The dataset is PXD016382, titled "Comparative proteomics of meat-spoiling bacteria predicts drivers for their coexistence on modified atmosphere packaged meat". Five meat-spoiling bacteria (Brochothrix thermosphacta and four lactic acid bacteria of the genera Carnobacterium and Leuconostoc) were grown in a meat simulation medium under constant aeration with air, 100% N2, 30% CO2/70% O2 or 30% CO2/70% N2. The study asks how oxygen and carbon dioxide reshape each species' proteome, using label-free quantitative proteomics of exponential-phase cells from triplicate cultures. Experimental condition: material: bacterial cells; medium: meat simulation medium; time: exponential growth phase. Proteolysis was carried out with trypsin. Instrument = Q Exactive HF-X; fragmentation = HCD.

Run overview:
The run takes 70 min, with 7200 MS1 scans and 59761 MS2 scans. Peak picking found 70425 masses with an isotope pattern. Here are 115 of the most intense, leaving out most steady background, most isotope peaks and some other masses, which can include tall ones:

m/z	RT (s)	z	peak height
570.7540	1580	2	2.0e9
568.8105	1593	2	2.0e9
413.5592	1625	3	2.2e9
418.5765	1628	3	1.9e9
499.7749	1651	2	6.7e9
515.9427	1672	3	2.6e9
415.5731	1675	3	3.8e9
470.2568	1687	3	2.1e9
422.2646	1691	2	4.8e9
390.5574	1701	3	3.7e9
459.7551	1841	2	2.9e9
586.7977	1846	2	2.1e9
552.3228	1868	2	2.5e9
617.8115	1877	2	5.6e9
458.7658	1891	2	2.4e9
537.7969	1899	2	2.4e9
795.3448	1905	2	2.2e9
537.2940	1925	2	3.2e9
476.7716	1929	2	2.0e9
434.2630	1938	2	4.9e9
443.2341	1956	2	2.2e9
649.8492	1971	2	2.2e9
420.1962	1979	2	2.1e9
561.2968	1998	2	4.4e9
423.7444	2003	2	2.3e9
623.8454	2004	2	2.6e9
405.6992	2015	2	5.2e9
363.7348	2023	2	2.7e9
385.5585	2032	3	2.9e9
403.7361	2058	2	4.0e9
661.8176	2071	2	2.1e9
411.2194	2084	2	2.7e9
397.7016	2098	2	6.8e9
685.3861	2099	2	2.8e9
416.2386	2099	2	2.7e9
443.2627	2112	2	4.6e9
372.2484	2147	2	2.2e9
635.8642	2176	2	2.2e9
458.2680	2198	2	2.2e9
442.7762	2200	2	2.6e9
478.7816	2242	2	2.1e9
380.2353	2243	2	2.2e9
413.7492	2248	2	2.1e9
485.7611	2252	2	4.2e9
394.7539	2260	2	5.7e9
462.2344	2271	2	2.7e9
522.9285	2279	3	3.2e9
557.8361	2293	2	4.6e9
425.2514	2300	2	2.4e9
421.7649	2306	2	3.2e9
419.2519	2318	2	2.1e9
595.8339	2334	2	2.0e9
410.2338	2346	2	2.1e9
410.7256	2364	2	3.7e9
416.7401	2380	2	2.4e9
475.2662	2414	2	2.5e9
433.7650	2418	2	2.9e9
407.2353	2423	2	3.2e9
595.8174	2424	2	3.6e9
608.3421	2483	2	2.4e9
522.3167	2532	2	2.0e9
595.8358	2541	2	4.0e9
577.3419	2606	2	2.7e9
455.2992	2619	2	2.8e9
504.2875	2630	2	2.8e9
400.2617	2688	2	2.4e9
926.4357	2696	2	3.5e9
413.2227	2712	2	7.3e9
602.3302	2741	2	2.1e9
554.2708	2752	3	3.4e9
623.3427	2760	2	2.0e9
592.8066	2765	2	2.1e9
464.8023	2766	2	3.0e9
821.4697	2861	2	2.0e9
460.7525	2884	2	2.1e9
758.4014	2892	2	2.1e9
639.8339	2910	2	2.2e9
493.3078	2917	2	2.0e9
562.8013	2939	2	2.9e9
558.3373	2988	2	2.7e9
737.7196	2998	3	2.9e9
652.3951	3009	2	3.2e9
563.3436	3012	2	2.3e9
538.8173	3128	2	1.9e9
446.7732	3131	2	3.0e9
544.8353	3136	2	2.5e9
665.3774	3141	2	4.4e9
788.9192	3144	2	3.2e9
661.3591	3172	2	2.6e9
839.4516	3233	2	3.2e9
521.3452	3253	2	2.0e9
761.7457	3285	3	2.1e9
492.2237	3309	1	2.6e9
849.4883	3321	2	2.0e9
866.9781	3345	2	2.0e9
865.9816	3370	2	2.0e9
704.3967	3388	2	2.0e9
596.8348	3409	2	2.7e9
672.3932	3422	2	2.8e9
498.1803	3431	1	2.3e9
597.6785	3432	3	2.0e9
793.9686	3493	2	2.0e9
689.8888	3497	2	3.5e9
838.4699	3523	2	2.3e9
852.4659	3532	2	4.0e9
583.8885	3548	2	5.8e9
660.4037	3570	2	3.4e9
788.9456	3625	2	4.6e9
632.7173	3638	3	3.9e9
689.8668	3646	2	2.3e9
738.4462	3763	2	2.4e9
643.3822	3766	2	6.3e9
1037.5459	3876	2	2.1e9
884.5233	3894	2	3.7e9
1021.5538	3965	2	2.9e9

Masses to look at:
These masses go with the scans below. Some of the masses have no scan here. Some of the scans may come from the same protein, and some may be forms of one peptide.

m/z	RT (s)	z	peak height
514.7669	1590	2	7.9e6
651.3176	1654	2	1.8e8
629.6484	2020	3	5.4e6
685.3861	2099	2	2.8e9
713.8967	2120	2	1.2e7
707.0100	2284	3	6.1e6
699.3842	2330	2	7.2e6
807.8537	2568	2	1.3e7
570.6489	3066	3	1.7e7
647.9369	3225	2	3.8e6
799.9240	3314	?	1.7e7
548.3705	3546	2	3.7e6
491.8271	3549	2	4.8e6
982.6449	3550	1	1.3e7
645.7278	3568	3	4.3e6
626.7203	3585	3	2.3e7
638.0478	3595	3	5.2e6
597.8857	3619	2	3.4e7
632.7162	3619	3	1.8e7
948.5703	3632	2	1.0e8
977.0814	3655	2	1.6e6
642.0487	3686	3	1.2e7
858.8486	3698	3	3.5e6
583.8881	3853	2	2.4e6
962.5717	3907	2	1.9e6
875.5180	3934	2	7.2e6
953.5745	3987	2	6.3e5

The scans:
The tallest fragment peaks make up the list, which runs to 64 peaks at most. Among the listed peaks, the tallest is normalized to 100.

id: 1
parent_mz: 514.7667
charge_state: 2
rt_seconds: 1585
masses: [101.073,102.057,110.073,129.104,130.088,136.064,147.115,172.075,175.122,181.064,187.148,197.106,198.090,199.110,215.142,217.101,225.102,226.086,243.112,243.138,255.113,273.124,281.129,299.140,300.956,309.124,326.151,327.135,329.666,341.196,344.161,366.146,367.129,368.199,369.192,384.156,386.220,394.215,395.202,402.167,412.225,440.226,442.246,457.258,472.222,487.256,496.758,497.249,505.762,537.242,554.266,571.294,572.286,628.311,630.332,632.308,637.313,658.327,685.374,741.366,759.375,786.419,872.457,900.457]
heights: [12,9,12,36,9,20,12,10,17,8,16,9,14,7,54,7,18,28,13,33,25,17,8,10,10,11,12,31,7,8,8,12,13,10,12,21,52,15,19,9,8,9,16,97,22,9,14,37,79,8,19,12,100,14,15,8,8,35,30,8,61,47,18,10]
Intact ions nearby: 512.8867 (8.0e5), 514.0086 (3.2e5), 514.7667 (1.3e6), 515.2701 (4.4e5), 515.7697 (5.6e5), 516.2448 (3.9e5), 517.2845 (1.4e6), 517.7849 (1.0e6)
Proposed sequence: QNTLDAPNR
Assignment confidence: 0.99
Protein: Glyceraldehyde-3-phosphate dehydrogenase (gap, A0A1D2K175)
Ions assigned: 572.286 (y5), 457.258 (y4), 505.762 (prec-H2O++), 215.142 (int. TL), 386.220 (y3), 786.419 (y7), 327.135 (b3-NH3), 685.374 (y6), 226.086 (b2-NH3), 554.266 (b5-H2O), 225.102 (b2-H2O), 175.122 (y1), 187.148 (int. TL-CO), 243.112 (b2), 369.192 (y3-NH3), 326.151 (b3-H2O), 101.073 (a1), 344.161 (b3)

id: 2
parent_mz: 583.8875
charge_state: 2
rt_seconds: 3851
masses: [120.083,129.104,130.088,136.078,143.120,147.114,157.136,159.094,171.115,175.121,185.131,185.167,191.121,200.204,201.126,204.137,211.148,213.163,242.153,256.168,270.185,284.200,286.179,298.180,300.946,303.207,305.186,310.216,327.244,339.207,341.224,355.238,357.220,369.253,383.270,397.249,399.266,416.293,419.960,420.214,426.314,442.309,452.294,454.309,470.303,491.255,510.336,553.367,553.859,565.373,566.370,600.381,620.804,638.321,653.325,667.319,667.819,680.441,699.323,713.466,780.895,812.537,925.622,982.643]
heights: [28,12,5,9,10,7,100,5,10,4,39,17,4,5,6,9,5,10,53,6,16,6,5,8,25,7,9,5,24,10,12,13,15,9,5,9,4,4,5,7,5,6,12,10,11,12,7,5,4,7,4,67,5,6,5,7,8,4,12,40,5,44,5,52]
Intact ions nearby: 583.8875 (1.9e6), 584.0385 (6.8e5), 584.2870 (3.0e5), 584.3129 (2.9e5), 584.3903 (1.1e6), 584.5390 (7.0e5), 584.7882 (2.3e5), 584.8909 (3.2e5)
Proposed sequence: AIGLVLPSLVGK
Assignment confidence: 0.99
Protein: Glyceraldehyde-3-phosphate dehydrogenase (gap, A0A1D2K175)
Ions assigned: 157.136 (a2), 600.381 (y6), 242.153 (b3), 982.643 (y10), 812.537 (y8), 713.466 (y7), 185.131 (b2), 327.244 (a4), 185.167 (int. LV-CO), 270.185 (int. GLV), 357.220 (int. SLVG), 355.238 (b4), 129.104 (y1-H2O), 213.163 (int. LV), 454.309 (b5), 143.120 (int. IG-CO), 171.115 (int. IG), 397.249 (int. VLPS), 204.137 (y2), 298.180 (int. LPS), 303.207 (y3), 147.114 (y1), 284.200 (int. IGL), 201.126 (int. SL), 211.148 (int. LP), 286.179 (y3-NH3), 426.314 (a5), 310.216 (int. VLP), 130.088 (y1-NH3), 925.622 (y9), 383.270 (int. IGLV), 399.266 (y4-NH3), 416.293 (y4)

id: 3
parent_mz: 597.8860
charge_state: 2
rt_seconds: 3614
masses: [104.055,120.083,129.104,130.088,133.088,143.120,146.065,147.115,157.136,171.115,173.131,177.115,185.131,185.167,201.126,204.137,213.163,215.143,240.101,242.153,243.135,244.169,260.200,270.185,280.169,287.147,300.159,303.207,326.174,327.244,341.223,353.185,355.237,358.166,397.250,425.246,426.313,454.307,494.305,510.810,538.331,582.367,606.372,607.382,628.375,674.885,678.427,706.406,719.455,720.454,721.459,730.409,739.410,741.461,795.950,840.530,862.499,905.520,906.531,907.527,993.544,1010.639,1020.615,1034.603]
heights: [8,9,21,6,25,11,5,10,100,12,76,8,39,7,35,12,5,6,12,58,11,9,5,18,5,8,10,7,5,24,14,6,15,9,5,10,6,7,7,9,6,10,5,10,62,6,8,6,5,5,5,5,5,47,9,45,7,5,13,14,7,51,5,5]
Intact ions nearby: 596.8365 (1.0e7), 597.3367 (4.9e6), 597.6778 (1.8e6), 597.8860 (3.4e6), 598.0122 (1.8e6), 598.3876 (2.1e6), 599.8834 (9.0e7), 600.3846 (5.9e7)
Relative to scan 2, this peptide measures about 28.00 Da heavier. Recurring here: scan 2's b2, b3, b4, b5, y1, y2 and y3. Moved by the same mass: that scan's y6 to 628.375, y7 to 741.461, y8 to 840.530, y10 to 1010.639.
Proposed sequence: AIGLVLPS(fo)LVGK
Assignment confidence: 0.85
Alternatives: something unlisted - 0.15
Protein: Glyceraldehyde-3-phosphate dehydrogenase (gap, A0A1D2K175)
Ions assigned: 157.136 (a2), 628.375 (y6), 242.153 (b3), 1010.639 (y10), 741.461 (y7), 840.530 (y8), 185.131 (b2), 327.244 (a4), 129.104 (y1-H2O), 270.185 (int. GLV), 355.237 (b4), 171.115 (int. IG), 204.137 (y2), 143.120 (int. IG-CO), 147.115 (y1), 425.246 (int. VLPS(fo)), 303.207 (y3), 454.307 (b5), 185.167 (int. LV-CO), 426.313 (a5), 130.088 (y1-NH3), 326.174 (int. LPS(fo)), 213.163 (int. LV)

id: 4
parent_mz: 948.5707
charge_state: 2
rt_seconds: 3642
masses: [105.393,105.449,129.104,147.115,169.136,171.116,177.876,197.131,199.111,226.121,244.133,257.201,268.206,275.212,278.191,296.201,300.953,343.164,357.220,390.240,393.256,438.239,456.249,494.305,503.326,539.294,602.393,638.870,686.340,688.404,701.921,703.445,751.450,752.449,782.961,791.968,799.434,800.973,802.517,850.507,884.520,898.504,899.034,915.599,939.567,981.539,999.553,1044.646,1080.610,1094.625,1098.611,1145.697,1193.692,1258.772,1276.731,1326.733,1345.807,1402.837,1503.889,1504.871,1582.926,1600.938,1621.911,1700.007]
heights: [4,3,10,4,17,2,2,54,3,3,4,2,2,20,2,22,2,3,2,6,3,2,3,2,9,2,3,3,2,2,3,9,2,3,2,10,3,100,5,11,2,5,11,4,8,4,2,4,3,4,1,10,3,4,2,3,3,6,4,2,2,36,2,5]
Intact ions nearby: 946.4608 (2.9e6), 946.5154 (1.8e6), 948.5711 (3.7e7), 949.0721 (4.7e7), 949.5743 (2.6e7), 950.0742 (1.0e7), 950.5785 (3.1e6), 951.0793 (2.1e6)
Proposed sequence: VPVPTGSLTELVTVLDKK
Assignment confidence: 0.99
Protein: Glyceraldehyde-3-phosphate dehydrogenase (gap, A0A1D2K175)
Ions assigned: 800.973 (y15++), 197.131 (b2), 1600.938 (y15), 296.201 (b3), 275.212 (y2), 169.136 (a2), 899.034 (y17++), 850.507 (y16++), 791.968 (y15-H2O++), 1145.697 (y10), 129.104 (y1-H2O), 503.326 (y4), 703.445 (y6), 939.567 (prec-H2O++), 390.240 (y3), 1402.837 (y13), 1700.007 (y16), 802.517 (y7), 981.539 (b10), 1503.889 (y14), 1044.646 (y9), 915.599 (y8), 1258.772 (y11), 1094.625 (b11), 147.115 (y1), 244.133 (int. DK), 752.449 (y14++), 701.921 (y13++), 1193.692 (b12), 1345.807 (y12), 602.393 (y5), 199.111 (int. PT), 393.256 (b4), 343.164 (int. PTGS), 456.249 (int. PTGSL), 171.116 (int. PT-CO), 1276.731 (b13-H2O), 357.220 (int. LDK), 1582.926 (y15-H2O), 268.206 (a3), 751.450 (b8), 494.305 (b5), 539.294 (int. PVPTGS), 278.191 (b3-H2O), 257.201 (y2-H2O)

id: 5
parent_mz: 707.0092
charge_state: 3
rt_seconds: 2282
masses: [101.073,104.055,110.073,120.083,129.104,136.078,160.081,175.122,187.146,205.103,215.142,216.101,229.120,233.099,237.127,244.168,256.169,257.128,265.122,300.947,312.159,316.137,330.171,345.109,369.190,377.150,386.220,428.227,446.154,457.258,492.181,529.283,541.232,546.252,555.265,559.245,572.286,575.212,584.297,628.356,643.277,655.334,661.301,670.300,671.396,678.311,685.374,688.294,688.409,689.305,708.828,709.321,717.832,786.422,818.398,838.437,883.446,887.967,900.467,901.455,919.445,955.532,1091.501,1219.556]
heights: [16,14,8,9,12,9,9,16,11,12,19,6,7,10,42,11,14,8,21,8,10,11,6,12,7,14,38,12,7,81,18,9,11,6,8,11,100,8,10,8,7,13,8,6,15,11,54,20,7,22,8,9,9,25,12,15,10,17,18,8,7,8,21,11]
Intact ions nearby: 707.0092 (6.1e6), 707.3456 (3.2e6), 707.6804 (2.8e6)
Compared with scan 1, this peptide measures about 1090.49 Da heavier. Recurring here: that scan's y1, y3, y4, y5, y6 and y7.
Proposed sequence: MTTIHAYTGDQNTLDAPNR
Assignment confidence: 0.99
Protein: Glyceraldehyde-3-phosphate dehydrogenase (gap, A0A1D2K175)
Ions assigned: 572.286 (y5), 457.258 (y4), 685.374 (y6), 237.127 (int. YT-CO), 386.220 (y3), 786.422 (y7), 265.122 (int. YT), 1091.501 (b10), 215.142 (int. TI), 900.467 (y8), 175.122 (y1), 101.073 (imm Q), 104.055 (imm M), 655.334 (b6), 205.103 (a2), 818.398 (b7), 1219.556 (b11), 187.146 (int. TI-CO), 316.137 (b3-H2O), 233.099 (b2), 584.297 (b5), 312.159 (int. TLD-H2O), 883.446 (y8-NH3), 709.321 (b13-NH3++), 136.078 (imm Y), 717.832 (b13++), 555.265 (y5-NH3), 708.828 (b13-H2O++), 110.073 (imm H), 369.190 (y3-NH3), 919.445 (b8), 229.120 (int. LD), 330.171 (int. TLD), 216.101 (int. NT), 546.252 (b10++)

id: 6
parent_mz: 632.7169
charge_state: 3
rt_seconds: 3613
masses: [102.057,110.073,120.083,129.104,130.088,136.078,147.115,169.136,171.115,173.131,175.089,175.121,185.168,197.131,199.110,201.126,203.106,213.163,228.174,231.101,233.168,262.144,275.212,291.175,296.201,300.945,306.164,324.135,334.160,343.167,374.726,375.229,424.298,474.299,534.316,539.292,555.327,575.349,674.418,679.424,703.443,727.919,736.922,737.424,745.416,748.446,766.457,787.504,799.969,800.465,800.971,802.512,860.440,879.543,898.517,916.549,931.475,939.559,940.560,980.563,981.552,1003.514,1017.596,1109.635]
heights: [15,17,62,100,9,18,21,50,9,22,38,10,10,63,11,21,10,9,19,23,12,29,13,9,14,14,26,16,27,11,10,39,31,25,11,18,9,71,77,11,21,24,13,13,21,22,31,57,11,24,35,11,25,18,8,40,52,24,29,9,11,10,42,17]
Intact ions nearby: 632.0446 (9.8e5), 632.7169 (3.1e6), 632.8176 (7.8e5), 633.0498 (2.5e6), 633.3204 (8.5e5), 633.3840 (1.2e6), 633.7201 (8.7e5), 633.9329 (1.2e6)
Same neutral mass as scan 4, in a different charge state and at about the same time. The peaks in common include scan 4's b2, b3, y1, y2, y6, y7 and y15++.
Proposed sequence: VPVPTGSLTELVTVLDKK
Assignment confidence: 0.90
Protein: Glyceraldehyde-3-phosphate dehydrogenase (gap, A0A1D2K175)
Ions assigned: 129.104 (y1-H2O), 197.131 (b2), 169.136 (a2), 800.971 (y15++), 147.115 (y1), 703.443 (y6), 102.057 (imm E), 296.201 (b3), 275.212 (y2), 802.512 (y7), 534.316 (y15+++), 130.088 (y1-NH3)

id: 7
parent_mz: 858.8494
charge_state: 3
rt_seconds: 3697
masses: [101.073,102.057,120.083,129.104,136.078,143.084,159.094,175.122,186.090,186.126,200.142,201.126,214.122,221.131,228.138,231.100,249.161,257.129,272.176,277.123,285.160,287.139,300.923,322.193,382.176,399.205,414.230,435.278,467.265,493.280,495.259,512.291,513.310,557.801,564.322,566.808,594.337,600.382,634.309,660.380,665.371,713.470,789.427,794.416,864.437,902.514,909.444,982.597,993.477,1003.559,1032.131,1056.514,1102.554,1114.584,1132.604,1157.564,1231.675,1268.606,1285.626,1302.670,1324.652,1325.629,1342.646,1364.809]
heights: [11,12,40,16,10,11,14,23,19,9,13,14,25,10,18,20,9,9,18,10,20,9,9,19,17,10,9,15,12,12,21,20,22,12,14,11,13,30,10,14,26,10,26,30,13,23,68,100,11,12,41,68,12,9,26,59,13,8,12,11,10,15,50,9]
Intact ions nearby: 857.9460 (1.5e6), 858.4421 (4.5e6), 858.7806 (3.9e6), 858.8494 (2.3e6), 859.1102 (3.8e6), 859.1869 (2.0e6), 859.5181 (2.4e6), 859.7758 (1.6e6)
Proposed sequence: AAAANIVPNTTGAAK(cam)AIGLVLPSLVGK
Assignment confidence: 0.30
Alternatives: something unlisted - 0.70
Protein: Glyceraldehyde-3-phosphate dehydrogenase (gap, A0A1D2K175), if the peptide is right
Ions assigned: 982.597 (y20++), 1032.131 (y21++), 600.382 (y6), 214.122 (b3), 495.259 (b6-NH3), 512.291 (b6), 285.160 (b4), 382.176 (b5-NH3), 129.104 (y1-H2O), 594.337 (b7-NH3), 143.084 (b2), 713.470 (y7), 399.205 (b5), 186.126 (a3), 257.129 (int. AAN)

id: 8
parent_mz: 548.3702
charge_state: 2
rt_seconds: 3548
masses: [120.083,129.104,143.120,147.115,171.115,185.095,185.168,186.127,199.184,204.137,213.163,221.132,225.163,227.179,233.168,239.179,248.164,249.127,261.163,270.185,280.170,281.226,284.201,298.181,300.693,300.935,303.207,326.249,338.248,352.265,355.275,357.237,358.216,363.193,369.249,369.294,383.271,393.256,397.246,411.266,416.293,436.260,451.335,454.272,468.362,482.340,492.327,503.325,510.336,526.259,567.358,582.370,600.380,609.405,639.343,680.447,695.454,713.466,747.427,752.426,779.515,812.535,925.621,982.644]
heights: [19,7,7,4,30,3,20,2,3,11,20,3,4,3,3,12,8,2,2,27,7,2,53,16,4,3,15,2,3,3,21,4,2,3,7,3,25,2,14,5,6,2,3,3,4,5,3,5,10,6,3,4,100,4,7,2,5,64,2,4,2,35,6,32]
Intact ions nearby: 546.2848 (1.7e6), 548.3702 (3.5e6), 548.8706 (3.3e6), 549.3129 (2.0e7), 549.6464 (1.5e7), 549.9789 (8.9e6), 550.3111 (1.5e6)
Against scan 2, this peptide measures about 71.03 Da lighter. Recurring here: that scan's y2, y3, y4, y6, y7, y8, y9 and y10. Shifted by that mass: that scan's b3 to 171.115 (b2 here), b4 to 284.201 (b3 here), b5 to 383.271 (b4 here).
Proposed sequence: IGLVLPSLVGK
Assignment confidence: 0.99
Protein: Glyceraldehyde-3-phosphate dehydrogenase (gap, A0A1D2K175)
Ions assigned: 600.380 (y6), 713.466 (y7), 284.201 (b3), 812.535 (y8), 982.644 (y10), 171.115 (b2), 270.185 (int. GLV), 383.271 (b4), 355.275 (a4), 213.163 (int. LV), 185.168 (int. LV-CO), 298.181 (int. LPS), 303.207 (y3), 204.137 (y2), 280.170 (int. LPS-H2O), 143.120 (a2), 129.104 (y1-H2O), 925.621 (y9), 416.293 (y4), 503.325 (y5), 411.266 (int. LPSL), 695.454 (y7-H2O), 300.693 (y6++), 582.370 (y6-H2O), 357.237 (y7++), 147.115 (y1), 185.095 (int. PS), 454.272 (int. PSLVG), 186.127 (y2-H2O), 680.447 (b7), 326.249 (int. LVL)

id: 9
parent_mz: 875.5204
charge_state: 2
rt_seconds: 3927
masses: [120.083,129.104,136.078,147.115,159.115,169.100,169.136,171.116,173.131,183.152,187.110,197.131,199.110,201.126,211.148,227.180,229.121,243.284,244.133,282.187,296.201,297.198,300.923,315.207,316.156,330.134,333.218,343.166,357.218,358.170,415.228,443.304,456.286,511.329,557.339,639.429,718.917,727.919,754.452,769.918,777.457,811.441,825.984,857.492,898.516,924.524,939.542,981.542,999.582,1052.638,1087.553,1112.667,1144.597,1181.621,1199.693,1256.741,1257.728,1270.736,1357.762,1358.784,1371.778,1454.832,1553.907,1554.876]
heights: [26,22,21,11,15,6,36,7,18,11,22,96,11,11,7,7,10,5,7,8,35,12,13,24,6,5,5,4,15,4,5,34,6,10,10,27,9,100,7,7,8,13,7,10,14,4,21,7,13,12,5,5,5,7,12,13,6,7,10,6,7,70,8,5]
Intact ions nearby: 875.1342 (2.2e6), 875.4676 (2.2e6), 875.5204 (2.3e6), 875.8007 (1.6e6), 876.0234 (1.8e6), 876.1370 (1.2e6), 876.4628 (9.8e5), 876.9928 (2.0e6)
Relative to scan 4, this peptide measures about 146.10 Da lighter. The peaks in common include scan 4's b2, b3, b10 and y1. Moved by the same mass: that scan's y3 to 244.133 (y2 here), y4 to 357.218 (y3 here), y5 to 456.286 (y4 here), y6 to 557.339 (y5 here), y10 to 999.582 (y9 here).
Proposed sequence: VPVPTGSLTELVTVLD(-h2o)K
Assignment confidence: 0.90
Protein: Glyceraldehyde-3-phosphate dehydrogenase (gap, A0A1D2K175)
Ions assigned: 727.919 (y14++), 197.131 (b2), 1454.832 (y14), 169.136 (a2), 296.201 (b3), 129.104 (y1-H2O), 173.131 (int. SL-CO), 357.218 (y3), 1256.741 (y12), 999.582 (y9), 1199.693 (y11), 147.115 (y1), 201.126 (int. SL), 199.110 (int. PT), 557.339 (y5), 1357.762 (y13), 718.917 (y14-H2O++), 777.457 (y15++), 1553.907 (y15), 825.984 (y16++), 244.133 (y2), 171.116 (int. PT-CO), 981.542 (b10), 456.286 (y4), 1112.667 (y10), 343.166 (int. PTGS)

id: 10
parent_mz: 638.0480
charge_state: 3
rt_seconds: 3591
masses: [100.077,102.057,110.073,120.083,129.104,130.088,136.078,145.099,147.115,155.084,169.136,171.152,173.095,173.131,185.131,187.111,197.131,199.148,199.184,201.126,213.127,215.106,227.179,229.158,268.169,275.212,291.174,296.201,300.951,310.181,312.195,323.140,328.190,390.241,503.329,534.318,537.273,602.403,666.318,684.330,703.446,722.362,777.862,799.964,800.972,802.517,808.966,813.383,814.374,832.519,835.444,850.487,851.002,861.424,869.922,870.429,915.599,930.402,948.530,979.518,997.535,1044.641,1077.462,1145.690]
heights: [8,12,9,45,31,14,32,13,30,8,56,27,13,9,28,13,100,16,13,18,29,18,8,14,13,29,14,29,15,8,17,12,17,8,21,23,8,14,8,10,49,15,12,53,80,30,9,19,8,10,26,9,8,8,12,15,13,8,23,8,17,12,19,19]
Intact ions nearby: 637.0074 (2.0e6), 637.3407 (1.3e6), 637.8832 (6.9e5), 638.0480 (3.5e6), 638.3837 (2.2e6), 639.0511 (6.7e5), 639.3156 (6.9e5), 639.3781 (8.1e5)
Proposed sequence: VP(ox)VPTGSLTELVTVLDKK
Assignment confidence: 0.45
Alternatives: VPVP(ox)TGSLTELVTVLDKK - 0.20; something unlisted - 0.35
Protein: Glyceraldehyde-3-phosphate dehydrogenase (gap, A0A1D2K175), if the peptide is right
Ions assigned for the first candidate: 800.972 (y15++), 703.446 (y6), 129.104 (y1-H2O), 147.115 (y1), 802.517 (y7), 213.127 (b2), 275.212 (y2), 185.131 (a2), 534.318 (y15+++), 503.329 (y4), 1145.690 (y10), 312.195 (b3), 997.535 (b10), 328.190 (int. VLD), 130.088 (y1-NH3), 602.403 (y5), 187.111 (y3-NH3++), 915.599 (y8), 1044.641 (y9), 102.057 (imm E), 850.487 (b9-H2O), 390.241 (y3), 310.181 (int. P(ox)VP), 979.518 (b10-H2O)

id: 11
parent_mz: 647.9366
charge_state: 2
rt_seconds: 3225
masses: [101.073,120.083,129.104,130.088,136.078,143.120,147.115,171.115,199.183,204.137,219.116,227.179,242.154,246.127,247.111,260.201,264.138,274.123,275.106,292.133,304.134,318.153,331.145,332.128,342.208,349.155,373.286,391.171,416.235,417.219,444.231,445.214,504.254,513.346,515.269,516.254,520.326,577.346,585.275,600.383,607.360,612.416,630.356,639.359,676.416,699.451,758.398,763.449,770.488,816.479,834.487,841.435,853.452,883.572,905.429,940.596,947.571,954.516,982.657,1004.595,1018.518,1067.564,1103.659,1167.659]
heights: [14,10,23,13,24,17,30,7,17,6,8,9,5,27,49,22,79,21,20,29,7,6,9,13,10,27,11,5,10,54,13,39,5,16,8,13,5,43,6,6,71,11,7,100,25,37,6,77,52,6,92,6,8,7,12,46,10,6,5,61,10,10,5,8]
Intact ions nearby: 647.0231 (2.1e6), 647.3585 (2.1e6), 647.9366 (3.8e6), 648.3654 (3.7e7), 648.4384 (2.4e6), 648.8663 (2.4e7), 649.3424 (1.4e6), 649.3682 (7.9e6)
Proposed sequence: no reliable match

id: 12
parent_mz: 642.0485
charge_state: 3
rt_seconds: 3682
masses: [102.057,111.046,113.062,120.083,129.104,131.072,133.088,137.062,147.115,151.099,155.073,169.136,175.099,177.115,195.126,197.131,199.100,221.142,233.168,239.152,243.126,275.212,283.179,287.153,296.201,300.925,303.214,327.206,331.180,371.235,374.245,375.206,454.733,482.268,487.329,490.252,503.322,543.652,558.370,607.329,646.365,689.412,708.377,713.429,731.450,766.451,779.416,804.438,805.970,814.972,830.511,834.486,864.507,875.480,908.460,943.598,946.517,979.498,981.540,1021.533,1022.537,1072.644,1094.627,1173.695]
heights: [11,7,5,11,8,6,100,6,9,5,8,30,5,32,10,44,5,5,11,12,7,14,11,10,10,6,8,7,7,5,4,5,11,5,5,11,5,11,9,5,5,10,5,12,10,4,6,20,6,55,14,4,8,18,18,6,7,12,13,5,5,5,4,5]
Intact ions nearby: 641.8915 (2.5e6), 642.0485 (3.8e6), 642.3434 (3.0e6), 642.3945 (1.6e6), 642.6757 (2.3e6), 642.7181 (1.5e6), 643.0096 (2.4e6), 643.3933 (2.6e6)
Relative to scan 6, the neutral mass is about 27.99 Da heavier. Shared peaks include that scan's b2, b3, y1 and y2. Moved by the same mass, divided by the ion's charge: scan 6's y7 to 830.511, y15++ to 814.972, y15+++ to 543.652.
Proposed sequence: VPVPTGSLTELVT(fo)VLDKK
Assignment confidence: 0.85
Alternatives: something unlisted - 0.15
Protein: Glyceraldehyde-3-phosphate dehydrogenase (gap, A0A1D2K175)
Ions assigned: 814.972 (y15++), 197.131 (b2), 169.136 (a2), 275.212 (y2), 830.511 (y7), 981.540 (b10), 713.429 (y6-H2O), 543.652 (y15+++), 102.057 (imm E), 296.201 (b3), 147.115 (y1), 129.104 (y1-H2O), 864.507 (y16++), 943.598 (y8), 805.970 (y15-H2O++), 1173.695 (y10), 503.322 (y4), 1072.644 (y9), 834.486 (b9-H2O), 1094.627 (b11), 766.451 (y14++)

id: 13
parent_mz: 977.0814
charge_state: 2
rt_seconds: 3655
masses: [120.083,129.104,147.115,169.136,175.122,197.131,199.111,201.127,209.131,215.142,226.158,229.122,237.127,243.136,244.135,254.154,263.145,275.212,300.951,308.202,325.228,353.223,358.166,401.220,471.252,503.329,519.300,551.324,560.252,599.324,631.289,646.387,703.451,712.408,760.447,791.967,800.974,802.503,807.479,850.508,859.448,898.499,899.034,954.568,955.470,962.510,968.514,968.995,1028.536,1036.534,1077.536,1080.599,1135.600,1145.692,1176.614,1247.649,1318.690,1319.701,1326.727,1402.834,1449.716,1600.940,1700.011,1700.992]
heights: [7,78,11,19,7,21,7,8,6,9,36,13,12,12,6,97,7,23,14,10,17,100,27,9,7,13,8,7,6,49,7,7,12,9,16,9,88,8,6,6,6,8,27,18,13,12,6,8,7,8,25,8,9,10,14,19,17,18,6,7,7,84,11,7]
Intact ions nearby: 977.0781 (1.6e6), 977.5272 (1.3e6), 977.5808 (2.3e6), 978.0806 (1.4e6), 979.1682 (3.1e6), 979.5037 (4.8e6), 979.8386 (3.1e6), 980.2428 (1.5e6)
Proposed sequence: (cam)-VPVPTGSLTELVTVLDKK
Assignment confidence: 0.35
Alternatives: something unlisted - 0.65
Protein: Glyceraldehyde-3-phosphate dehydrogenase (gap, A0A1D2K175), if the peptide is right
Ions assigned: 353.223 (b3), 254.154 (b2), 800.974 (y15++), 1600.940 (y15), 129.104 (a1), 226.158 (a2), 899.034 (y17++), 275.212 (y2), 197.131 (int. PV), 169.136 (int. PV-CO), 325.228 (a3), 503.329 (y4), 229.122 (int. LD), 243.136 (int. EL), 703.451 (y6), 1700.011 (y16), 147.115 (y1), 1145.692 (y10), 215.142 (int. LT), 791.967 (y15-H2O++), 201.127 (int. SL), 1402.834 (y13), 199.111 (int. PT), 551.324 (b5), 850.508 (y16++), 244.135 (int. DK)

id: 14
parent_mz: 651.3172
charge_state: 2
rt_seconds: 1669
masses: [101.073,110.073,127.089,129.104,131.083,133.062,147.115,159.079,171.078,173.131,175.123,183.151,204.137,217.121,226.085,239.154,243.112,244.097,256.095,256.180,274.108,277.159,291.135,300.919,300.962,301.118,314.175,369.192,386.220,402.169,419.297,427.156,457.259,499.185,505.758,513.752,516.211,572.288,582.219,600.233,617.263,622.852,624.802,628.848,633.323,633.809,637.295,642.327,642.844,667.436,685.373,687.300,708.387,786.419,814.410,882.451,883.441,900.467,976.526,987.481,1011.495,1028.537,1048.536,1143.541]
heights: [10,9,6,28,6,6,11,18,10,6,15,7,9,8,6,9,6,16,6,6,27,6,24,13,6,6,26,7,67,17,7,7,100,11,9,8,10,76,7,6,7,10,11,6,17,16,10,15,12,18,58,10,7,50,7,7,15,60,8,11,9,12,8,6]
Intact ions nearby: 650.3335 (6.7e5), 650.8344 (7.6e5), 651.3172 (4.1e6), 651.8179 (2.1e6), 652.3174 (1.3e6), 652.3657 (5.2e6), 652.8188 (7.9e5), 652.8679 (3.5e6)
Against scan 1, this peptide measures about 273.10 Da heavier. Shared peaks include scan 1's y1, y3, y4, y5, y6 and y7. Shifted by that mass: scan 1's b2 to 516.211 (b5 here), b3 to 617.263 (b6 here).
Proposed sequence: TGDQNTLDAPNR
Assignment confidence: 0.99
Protein: Glyceraldehyde-3-phosphate dehydrogenase (gap, A0A1D2K175)
Ions assigned: 457.259 (y4), 572.288 (y5), 386.220 (y3), 900.467 (y8), 685.373 (y6), 786.419 (y7), 274.108 (b3), 159.079 (b2), 402.169 (b4), 244.097 (int. DQ), 175.123 (y1), 883.441 (y8-NH3), 1028.537 (y9), 499.185 (b5-NH3), 516.211 (b5), 101.073 (imm Q), 505.758 (y9-H2O++), 1011.495 (y9-NH3), 882.451 (y8-H2O), 617.263 (b6), 369.192 (y3-NH3), 131.083 (a2), 301.118 (int. GDQ), 256.095 (b3-H2O), 600.233 (b6-NH3), 243.112 (int. QN)

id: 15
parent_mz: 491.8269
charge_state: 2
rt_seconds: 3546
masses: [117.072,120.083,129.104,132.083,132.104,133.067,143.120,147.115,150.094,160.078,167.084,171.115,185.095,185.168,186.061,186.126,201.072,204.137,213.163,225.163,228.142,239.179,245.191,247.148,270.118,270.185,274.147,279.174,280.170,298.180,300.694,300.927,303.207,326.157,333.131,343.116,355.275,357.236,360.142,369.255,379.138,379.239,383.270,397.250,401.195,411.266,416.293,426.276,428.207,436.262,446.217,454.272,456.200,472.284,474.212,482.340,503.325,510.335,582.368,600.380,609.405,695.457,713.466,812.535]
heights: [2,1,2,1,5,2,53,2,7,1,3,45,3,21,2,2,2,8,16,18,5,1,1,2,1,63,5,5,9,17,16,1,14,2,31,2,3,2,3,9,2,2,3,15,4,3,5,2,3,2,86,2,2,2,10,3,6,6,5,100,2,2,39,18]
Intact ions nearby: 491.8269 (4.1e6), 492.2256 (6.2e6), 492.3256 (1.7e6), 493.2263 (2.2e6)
Compared with scan 8, this peptide measures about 113.09 Da lighter. Shared peaks include scan 8's y3, y4, y5, y6, y6++, y7, y7++ and y8. Shifted by that mass: scan 8's b3 to 171.115 (b2 here), b4 to 270.185 (b3 here).
Proposed sequence: GLVLPSLVGK
Assignment confidence: 0.99
Protein: Glyceraldehyde-3-phosphate dehydrogenase (gap, A0A1D2K175)
Ions assigned: 600.380 (y6), 270.185 (b3), 143.120 (a2), 171.115 (b2), 713.466 (y7), 185.168 (int. LV-CO), 812.535 (y8), 298.180 (int. LPS), 300.694 (y6++), 213.163 (int. LV), 397.250 (int. VLPS), 303.207 (y3), 280.170 (int. LPS-H2O), 204.137 (y2), 503.325 (y5), 416.293 (y4), 582.368 (y6-H2O), 383.270 (b4), 355.275 (a4), 185.095 (int. PS), 167.084 (int. PS-H2O), 411.266 (int. LPSL), 695.457 (y7-H2O), 357.236 (y7++), 129.104 (y1-H2O), 454.272 (int. PSLVG), 147.115 (y1), 186.126 (y2-H2O)

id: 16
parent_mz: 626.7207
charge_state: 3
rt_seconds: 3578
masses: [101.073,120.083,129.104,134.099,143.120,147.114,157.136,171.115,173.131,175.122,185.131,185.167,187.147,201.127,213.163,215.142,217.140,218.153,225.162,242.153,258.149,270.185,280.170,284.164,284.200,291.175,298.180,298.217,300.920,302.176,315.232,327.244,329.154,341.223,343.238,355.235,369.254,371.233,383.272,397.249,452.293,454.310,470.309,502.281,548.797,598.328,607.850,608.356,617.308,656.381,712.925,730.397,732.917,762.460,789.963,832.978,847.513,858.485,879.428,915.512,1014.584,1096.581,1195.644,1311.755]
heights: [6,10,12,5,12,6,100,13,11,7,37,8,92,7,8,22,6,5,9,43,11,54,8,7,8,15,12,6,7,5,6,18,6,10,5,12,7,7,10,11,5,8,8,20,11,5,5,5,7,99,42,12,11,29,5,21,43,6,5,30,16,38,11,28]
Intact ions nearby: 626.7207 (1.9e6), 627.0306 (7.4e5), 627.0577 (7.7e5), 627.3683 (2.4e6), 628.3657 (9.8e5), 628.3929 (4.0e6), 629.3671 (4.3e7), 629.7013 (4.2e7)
Compared with scan 2, this peptide measures about 711.38 Da heavier. Shared peaks include scan 2's b2, b3, b4 and b5. Shifted by that mass: that scan's y1 to 858.485 (y8 here), y2 to 915.512 (y9 here), y3 to 1014.584 (y10 here), y6 to 1311.755 (y13 here).
Proposed sequence: AIGLVLPSLVGKLDGAAQR
Assignment confidence: 0.99
Protein: Glyceraldehyde-3-phosphate dehydrogenase (gap, A0A1D2K175)
Ions assigned: 157.136 (a2), 656.381 (y13++), 270.185 (int. GLV), 847.513 (y17++), 242.153 (b3), 712.925 (y14++), 185.131 (b2), 915.512 (y9), 762.460 (y15++), 1311.755 (y13), 502.281 (y5), 327.244 (a4), 1014.584 (y10), 171.115 (int. IG), 355.235 (b4), 143.120 (int. IG-CO), 730.397 (y7), 298.180 (int. LPS), 397.249 (int. VLPS), 173.131 (int. SL-CO), 383.272 (int. IGLV), 454.310 (b5), 284.200 (int. IGL), 185.167 (int. LV-CO), 280.170 (int. LPS-H2O), 213.163 (int. LV), 617.308 (y6), 175.122 (y1), 201.127 (int. SL), 858.485 (y8), 101.073 (imm Q), 608.356 (y12++ isotope), 607.850 (y12++)

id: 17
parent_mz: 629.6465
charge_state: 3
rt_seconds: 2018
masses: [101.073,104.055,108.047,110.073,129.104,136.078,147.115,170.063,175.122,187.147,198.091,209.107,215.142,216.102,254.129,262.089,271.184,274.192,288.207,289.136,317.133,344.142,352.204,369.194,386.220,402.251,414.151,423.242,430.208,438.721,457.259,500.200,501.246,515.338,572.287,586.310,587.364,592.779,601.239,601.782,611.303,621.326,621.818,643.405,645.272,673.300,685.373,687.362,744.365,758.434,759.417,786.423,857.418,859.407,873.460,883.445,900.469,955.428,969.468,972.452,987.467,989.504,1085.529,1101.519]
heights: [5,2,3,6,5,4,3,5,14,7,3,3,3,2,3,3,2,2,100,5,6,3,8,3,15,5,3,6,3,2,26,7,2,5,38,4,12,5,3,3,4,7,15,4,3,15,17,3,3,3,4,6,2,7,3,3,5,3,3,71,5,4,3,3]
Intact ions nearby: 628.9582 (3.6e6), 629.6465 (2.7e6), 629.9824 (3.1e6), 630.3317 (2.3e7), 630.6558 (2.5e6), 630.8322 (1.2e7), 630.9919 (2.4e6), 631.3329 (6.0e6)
Compared with scan 5, the neutral mass is about 232.09 Da lighter. The peaks in common include scan 5's y1, y3, y4, y5, y6, y7 and y8. Moved by the same mass: that scan's b5 to 352.204 (b3 here), b6 to 423.242 (b4 here), b7 to 586.310 (b5 here), b8 to 687.362 (b6 here), b10 to 859.407 (b8 here).
Proposed sequence: TIHAYTGDQNTLDAPNR
Assignment confidence: 0.99
Protein: Glyceraldehyde-3-phosphate dehydrogenase (gap, A0A1D2K175)
Ions assigned: 572.287 (y5), 457.259 (y4), 685.373 (y6), 386.220 (y3), 175.122 (y1), 352.204 (b3), 187.147 (a2), 859.407 (b8), 786.423 (y7), 423.242 (b4), 110.073 (imm H), 987.467 (b9), 101.073 (imm Q), 900.469 (y8), 592.779 (b11-H2O++), 586.310 (b5), 136.078 (imm Y), 430.208 (b8++), 601.782 (b11++), 369.194 (y3-NH3), 883.445 (y8-NH3), 687.362 (b6), 215.142 (b2), 1101.519 (b10)

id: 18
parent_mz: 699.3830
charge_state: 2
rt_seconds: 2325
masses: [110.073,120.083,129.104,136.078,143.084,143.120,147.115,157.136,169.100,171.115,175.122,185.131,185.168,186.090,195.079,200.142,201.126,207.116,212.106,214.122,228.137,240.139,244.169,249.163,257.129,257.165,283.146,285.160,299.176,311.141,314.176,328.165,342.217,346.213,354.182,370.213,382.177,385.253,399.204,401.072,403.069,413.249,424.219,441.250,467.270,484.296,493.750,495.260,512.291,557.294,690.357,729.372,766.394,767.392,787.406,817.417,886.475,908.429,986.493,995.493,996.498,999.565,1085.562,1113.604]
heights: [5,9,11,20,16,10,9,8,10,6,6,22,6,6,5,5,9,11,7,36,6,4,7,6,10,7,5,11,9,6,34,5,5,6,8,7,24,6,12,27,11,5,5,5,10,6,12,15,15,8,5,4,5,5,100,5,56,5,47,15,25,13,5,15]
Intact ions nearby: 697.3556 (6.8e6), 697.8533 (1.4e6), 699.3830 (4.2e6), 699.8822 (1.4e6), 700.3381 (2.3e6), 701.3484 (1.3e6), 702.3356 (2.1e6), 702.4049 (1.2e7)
Proposed sequence: AAAANIVPNT(fo)TGAAK
Assignment confidence: 0.45
Alternatives: AAAANIVPNTT(fo)GAAK - 0.45
Protein: Glyceraldehyde-3-phosphate dehydrogenase (gap, A0A1D2K175)
Ions assigned for the first candidate: 787.406 (y8), 886.475 (y9), 214.122 (b3), 382.177 (b5-NH3), 143.084 (b2), 495.260 (b6-NH3), 512.291 (b6), 1113.604 (y11), 999.565 (y10), 399.204 (b5), 129.104 (y1-H2O), 285.160 (b4), 257.129 (int. AAN), 147.115 (y1), 201.126 (y2-NH3), 299.176 (int. ANI), 257.165 (a4), 212.106 (int. PN), 370.213 (int. AANI), 484.296 (a6), 228.137 (int. NI), 186.090 (int. AN), 346.213 (y4), 200.142 (y2-H2O), 690.357 (y7), 328.165 (int. AAAN)

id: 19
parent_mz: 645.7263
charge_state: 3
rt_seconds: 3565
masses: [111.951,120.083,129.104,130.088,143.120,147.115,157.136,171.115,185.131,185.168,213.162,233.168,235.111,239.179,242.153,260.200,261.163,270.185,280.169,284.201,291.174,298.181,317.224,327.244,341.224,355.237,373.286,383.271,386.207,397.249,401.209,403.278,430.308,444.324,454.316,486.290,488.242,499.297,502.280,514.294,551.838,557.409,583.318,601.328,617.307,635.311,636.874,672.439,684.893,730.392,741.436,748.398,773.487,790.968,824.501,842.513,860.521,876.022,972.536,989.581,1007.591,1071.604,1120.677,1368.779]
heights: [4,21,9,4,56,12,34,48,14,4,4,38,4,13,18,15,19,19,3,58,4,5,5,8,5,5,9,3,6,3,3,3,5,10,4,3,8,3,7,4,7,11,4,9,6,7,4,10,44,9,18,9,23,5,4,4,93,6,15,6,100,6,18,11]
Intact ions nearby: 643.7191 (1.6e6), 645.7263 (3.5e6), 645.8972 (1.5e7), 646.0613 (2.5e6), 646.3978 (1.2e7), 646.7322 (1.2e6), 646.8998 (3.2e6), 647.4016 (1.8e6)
Compared with scan 16, the neutral mass is about 57.02 Da heavier. Shared peaks include that scan's b2, b3, b4, y5, y6 and y7. Shifted by that mass, divided by the ion's charge: scan 16's y9 to 972.536, y10 to 1071.604, y13 to 1368.779, y13++ to 684.893, y14++ to 741.436.
Proposed sequence: AIGLVLPSLVGK(cam)LDGAAQR
Assignment confidence: 0.75
Alternatives: something unlisted - 0.25
Protein: Glyceraldehyde-3-phosphate dehydrogenase (gap, A0A1D2K175), if the peptide is right
Ions assigned: 284.201 (int. IGL), 684.893 (y13++), 157.136 (a2), 270.185 (int. GLV), 741.436 (y14++), 242.153 (b3), 972.536 (y9), 185.131 (b2), 1368.779 (y13), 730.392 (y7), 327.244 (a4), 502.280 (y5), 1071.604 (y10), 617.307 (y6), 876.022 (y17++), 298.181 (int. LPS), 790.968 (y15++), 355.237 (b4), 397.249 (int. VLPS), 280.169 (int. LPS-H2O), 383.271 (int. IGLV)

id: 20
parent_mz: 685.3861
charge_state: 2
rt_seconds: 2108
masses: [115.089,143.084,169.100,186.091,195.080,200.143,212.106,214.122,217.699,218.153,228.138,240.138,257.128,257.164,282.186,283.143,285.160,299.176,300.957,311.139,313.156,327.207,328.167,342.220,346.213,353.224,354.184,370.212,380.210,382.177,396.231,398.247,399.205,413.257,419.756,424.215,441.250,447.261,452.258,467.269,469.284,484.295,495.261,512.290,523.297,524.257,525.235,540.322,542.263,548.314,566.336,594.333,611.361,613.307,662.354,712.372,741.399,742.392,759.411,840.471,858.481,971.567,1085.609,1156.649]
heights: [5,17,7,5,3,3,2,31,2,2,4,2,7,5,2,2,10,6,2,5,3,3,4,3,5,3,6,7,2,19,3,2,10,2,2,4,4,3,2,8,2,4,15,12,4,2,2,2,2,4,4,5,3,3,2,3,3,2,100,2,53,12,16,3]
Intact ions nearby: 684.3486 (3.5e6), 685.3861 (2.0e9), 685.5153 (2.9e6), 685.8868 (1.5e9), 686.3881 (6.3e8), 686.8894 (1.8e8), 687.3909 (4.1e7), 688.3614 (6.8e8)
Proposed sequence: AAAANIVPNTTGAAK
Assignment confidence: 0.99
Protein: Glyceraldehyde-3-phosphate dehydrogenase (gap, A0A1D2K175)
Ions assigned: 759.411 (y8), 858.481 (y9), 214.122 (b3), 382.177 (b5-NH3), 143.084 (b2), 1085.609 (y11), 495.261 (b6-NH3), 971.567 (y10), 512.290 (b6), 399.205 (b5), 285.160 (b4), 370.212 (int. AANI), 257.128 (int. AAN), 299.176 (int. ANI), 186.091 (int. AN), 257.164 (a4), 115.089 (a2), 594.333 (b7-NH3), 346.213 (y4), 328.167 (int. AAAN), 228.138 (int. NI), 548.314 (y6), 484.295 (a6), 447.261 (y5), 611.361 (b7), 1156.649 (y12), 313.156 (int. PNT), 741.399 (y8-H2O), 327.207 (int. NIV), 200.143 (y2-H2O), 398.247 (int. ANIV), 212.106 (int. PN), 662.354 (y7), 218.153 (y2), 542.263 (int. PNTTGA), 380.210 (y8++), 840.471 (y9-H2O)

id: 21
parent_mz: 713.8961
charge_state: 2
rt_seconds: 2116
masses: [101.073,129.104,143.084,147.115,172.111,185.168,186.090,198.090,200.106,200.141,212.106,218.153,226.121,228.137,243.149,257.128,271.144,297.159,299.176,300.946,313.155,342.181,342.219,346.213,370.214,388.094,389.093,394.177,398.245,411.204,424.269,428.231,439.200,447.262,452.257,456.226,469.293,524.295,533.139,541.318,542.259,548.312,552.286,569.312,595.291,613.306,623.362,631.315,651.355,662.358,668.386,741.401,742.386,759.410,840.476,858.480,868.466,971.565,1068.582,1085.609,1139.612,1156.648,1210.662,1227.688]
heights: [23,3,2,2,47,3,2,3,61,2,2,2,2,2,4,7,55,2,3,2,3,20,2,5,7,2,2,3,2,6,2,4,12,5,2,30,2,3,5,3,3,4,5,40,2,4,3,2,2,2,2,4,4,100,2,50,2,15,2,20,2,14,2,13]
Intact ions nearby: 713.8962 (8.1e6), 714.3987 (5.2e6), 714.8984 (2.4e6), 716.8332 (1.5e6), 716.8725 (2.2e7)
Relative to scan 20, this peptide measures about 57.02 Da heavier. The peaks in common include that scan's y5, y6, y7, y8, y9, y10, y11 and y12. Moved by the same mass: scan 20's b2 to 200.106, b3 to 271.144, b4 to 342.181, b5 to 456.226, b6 to 569.312.
Proposed sequence: (cam)-AAAANIVPNTTGAAK
Assignment confidence: 0.65
Alternatives: something unlisted - 0.35
Protein: Glyceraldehyde-3-phosphate dehydrogenase (gap, A0A1D2K175), if the peptide is right
Ions assigned: 759.410 (y8), 200.106 (b2), 271.144 (b3), 858.480 (y9), 172.111 (a2), 569.312 (b6), 456.226 (b5), 101.073 (a1), 1085.609 (y11), 342.181 (b4), 971.565 (y10), 1156.648 (y12), 1227.688 (y13), 439.200 (b5-NH3), 370.214 (int. AANI), 257.128 (int. AAN), 552.286 (b6-NH3), 346.213 (y4), 447.262 (y5), 548.312 (y6), 243.149 (a3), 742.386 (y8-NH3), 428.231 (a5), 741.401 (y8-H2O), 299.176 (int. ANI), 313.155 (int. PNT), 129.104 (y1-H2O), 541.318 (a6), 228.137 (int. NI), 147.115 (y1), 662.358 (y7), 218.153 (y2), 1210.662 (y13-NH3), 186.090 (int. AN), 651.355 (b7-NH3), 668.386 (b7), 840.476 (y9-H2O), 1068.582 (y11-NH3), 1139.612 (y12-NH3), 143.084 (int. AA), 200.141 (y2-H2O), 212.106 (int. PN), 398.245 (int. ANIV)

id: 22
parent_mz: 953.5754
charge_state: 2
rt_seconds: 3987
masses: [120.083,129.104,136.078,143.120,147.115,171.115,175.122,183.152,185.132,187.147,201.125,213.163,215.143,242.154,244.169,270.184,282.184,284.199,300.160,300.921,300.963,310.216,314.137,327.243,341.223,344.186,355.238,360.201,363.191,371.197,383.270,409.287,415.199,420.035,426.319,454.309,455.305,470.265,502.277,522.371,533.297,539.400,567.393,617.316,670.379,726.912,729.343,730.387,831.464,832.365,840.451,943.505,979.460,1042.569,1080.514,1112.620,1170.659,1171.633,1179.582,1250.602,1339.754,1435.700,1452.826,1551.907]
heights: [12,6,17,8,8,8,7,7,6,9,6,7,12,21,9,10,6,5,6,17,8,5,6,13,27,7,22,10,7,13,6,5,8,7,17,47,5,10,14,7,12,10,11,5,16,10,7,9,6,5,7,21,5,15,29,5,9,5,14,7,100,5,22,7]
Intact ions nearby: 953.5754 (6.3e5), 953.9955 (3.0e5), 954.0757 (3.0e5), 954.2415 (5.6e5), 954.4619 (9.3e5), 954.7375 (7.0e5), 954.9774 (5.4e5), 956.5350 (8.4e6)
Compared with scan 16, the neutral mass is about 28.00 Da heavier. Recurring here: scan 16's b2, b3, b4, b5, y1, y5, y6 and y7. Moved by the same mass, divided by the ion's charge: scan 16's y9 to 943.505, y10 to 1042.569, y13 to 1339.754, y13++ to 670.379, y14++ to 726.912.
Proposed sequence: AIGLVLPSLVGK(fo)LDGAAQR
Assignment confidence: 0.85
Alternatives: something unlisted - 0.15
Protein: Glyceraldehyde-3-phosphate dehydrogenase (gap, A0A1D2K175)
Ions assigned: 1339.754 (y13), 454.309 (b5), 1452.826 (y14), 355.238 (b4), 943.505 (y9), 242.154 (b3), 670.379 (y13++), 1042.569 (y10), 502.277 (y5), 327.243 (a4), 567.393 (b6), 726.912 (y14++), 539.400 (a6), 270.184 (int. K(fo)L), 730.387 (y7), 171.115 (int. IG), 143.120 (int. IG-CO), 175.122 (y1), 213.163 (int. LV), 1551.907 (y15), 383.270 (int. IGLV), 201.125 (int. SL), 185.132 (b2), 310.216 (int. VLP), 284.199 (int. IGL), 617.316 (y6)

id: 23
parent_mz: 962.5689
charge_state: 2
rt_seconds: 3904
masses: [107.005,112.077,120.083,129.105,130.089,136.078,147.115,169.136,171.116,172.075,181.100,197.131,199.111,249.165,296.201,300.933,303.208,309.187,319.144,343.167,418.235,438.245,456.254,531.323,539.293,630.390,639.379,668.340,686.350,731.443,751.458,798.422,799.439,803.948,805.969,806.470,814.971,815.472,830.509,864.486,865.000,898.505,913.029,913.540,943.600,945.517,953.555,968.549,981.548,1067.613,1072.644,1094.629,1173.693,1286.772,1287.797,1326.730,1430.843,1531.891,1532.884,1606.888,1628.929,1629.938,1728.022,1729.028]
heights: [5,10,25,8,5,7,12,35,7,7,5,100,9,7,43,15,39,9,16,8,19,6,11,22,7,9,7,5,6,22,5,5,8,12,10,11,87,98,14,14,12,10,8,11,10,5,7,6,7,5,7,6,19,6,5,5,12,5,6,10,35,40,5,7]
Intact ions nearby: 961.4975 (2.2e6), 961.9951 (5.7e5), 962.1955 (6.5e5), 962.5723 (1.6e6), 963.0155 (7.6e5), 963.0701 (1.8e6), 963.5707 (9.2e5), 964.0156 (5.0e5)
The same neutral mass as scan 12, in a different charge state, but 4 min later. A modification may sit on another residue here, which would move the fragments between the two sites. Shared peaks include scan 12's b10, b11, y1, y7, y8, y9, y10 and y15++.
Proposed sequence: VPVPTGSLTELVTVLDK(fo)K
Assignment confidence: 0.90
Protein: Glyceraldehyde-3-phosphate dehydrogenase (gap, A0A1D2K175)
Ions assigned: 197.131 (b2), 815.472 (y15++ isotope), 814.971 (y15++), 296.201 (b3), 1629.938 (y15 isotope), 303.208 (y2), 1628.929 (y15), 169.136 (a2), 731.443 (y6), 531.323 (y4), 418.235 (y3), 1173.693 (y10), 830.509 (y7), 147.115 (y1), 1430.843 (y13), 806.470 (y15-NH3++), 456.254 (int. PTGSL), 943.600 (y8), 805.969 (y15-H2O++), 199.111 (int. PT), 630.390 (y5), 129.105 (y1-H2O), 343.167 (int. PTGS), 913.029 (y17++), 981.548 (b10), 1072.644 (y9), 539.293 (int. PVPTGS), 953.555 (prec-H2O++), 171.116 (int. PT-CO), 1729.028 (y16 isotope), 1532.884 (y14 isotope), 1286.772 (y11), 1094.629 (b11), 181.100 (int. PT-H2O), 751.458 (b8), 1531.891 (y14), 1728.022 (y16), 130.089 (y1-NH3)

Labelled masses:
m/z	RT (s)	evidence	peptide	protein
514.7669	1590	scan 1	QNTLDAPNR	gap
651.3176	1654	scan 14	TGDQNTLDAPNR	gap
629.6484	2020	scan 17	TIHAYTGDQNTLDAPNR	gap
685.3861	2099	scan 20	AAAANIVPNTTGAAK	gap
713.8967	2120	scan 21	(cam)-AAAANIVPNTTGAAK (uncertain)	gap, if the peptide is right
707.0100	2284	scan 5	MTTIHAYTGDQNTLDAPNR	gap
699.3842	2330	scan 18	AAAANIVPNT(fo)TGAAK (site uncertain)	gap
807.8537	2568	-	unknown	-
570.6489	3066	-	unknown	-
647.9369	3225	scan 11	unknown	-
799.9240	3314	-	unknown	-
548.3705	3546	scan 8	IGLVLPSLVGK	gap
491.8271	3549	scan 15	GLVLPSLVGK	gap
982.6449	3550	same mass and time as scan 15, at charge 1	GLVLPSLVGK	gap
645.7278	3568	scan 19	AIGLVLPSLVGK(cam)LDGAAQR (uncertain)	gap, if the peptide is right
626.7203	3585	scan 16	AIGLVLPSLVGKLDGAAQR	gap
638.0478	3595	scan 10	VP(ox)VPTGSLTELVTVLDKK (only a guess)	gap, if the peptide is right
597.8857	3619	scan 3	AIGLVLPS(fo)LVGK	gap
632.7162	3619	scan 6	VPVPTGSLTELVTVLDKK	gap
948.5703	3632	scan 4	VPVPTGSLTELVTVLDKK	gap
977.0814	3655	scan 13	(cam)-VPVPTGSLTELVTVLDKK (only a guess)	gap, if the peptide is right
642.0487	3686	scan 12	VPVPTGSLTELVT(fo)VLDKK	gap
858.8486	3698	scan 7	AAAANIVPNTTGAAK(cam)AIGLVLPSLVGK (only a guess)	gap, if the peptide is right
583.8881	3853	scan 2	AIGLVLPSLVGK	gap
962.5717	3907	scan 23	VPVPTGSLTELVTVLDK(fo)K	gap
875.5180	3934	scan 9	VPVPTGSLTELVTVLD(-h2o)K	gap
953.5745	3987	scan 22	AIGLVLPSLVGK(fo)LDGAAQR	gap

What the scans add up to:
- Scans 1, 2, 3, 4, 5, 6, 8, 9, 12, 14, 15, 16, 17, 18, 20, 22 and 23: 11 peptides of Glyceraldehyde-3-phosphate dehydrogenase (gap, A0A1D2K175). These scans cover residues 174-192 and 201-252 of its 338 residues. Scans 7, 10, 13, 19 and 21 may belong here too.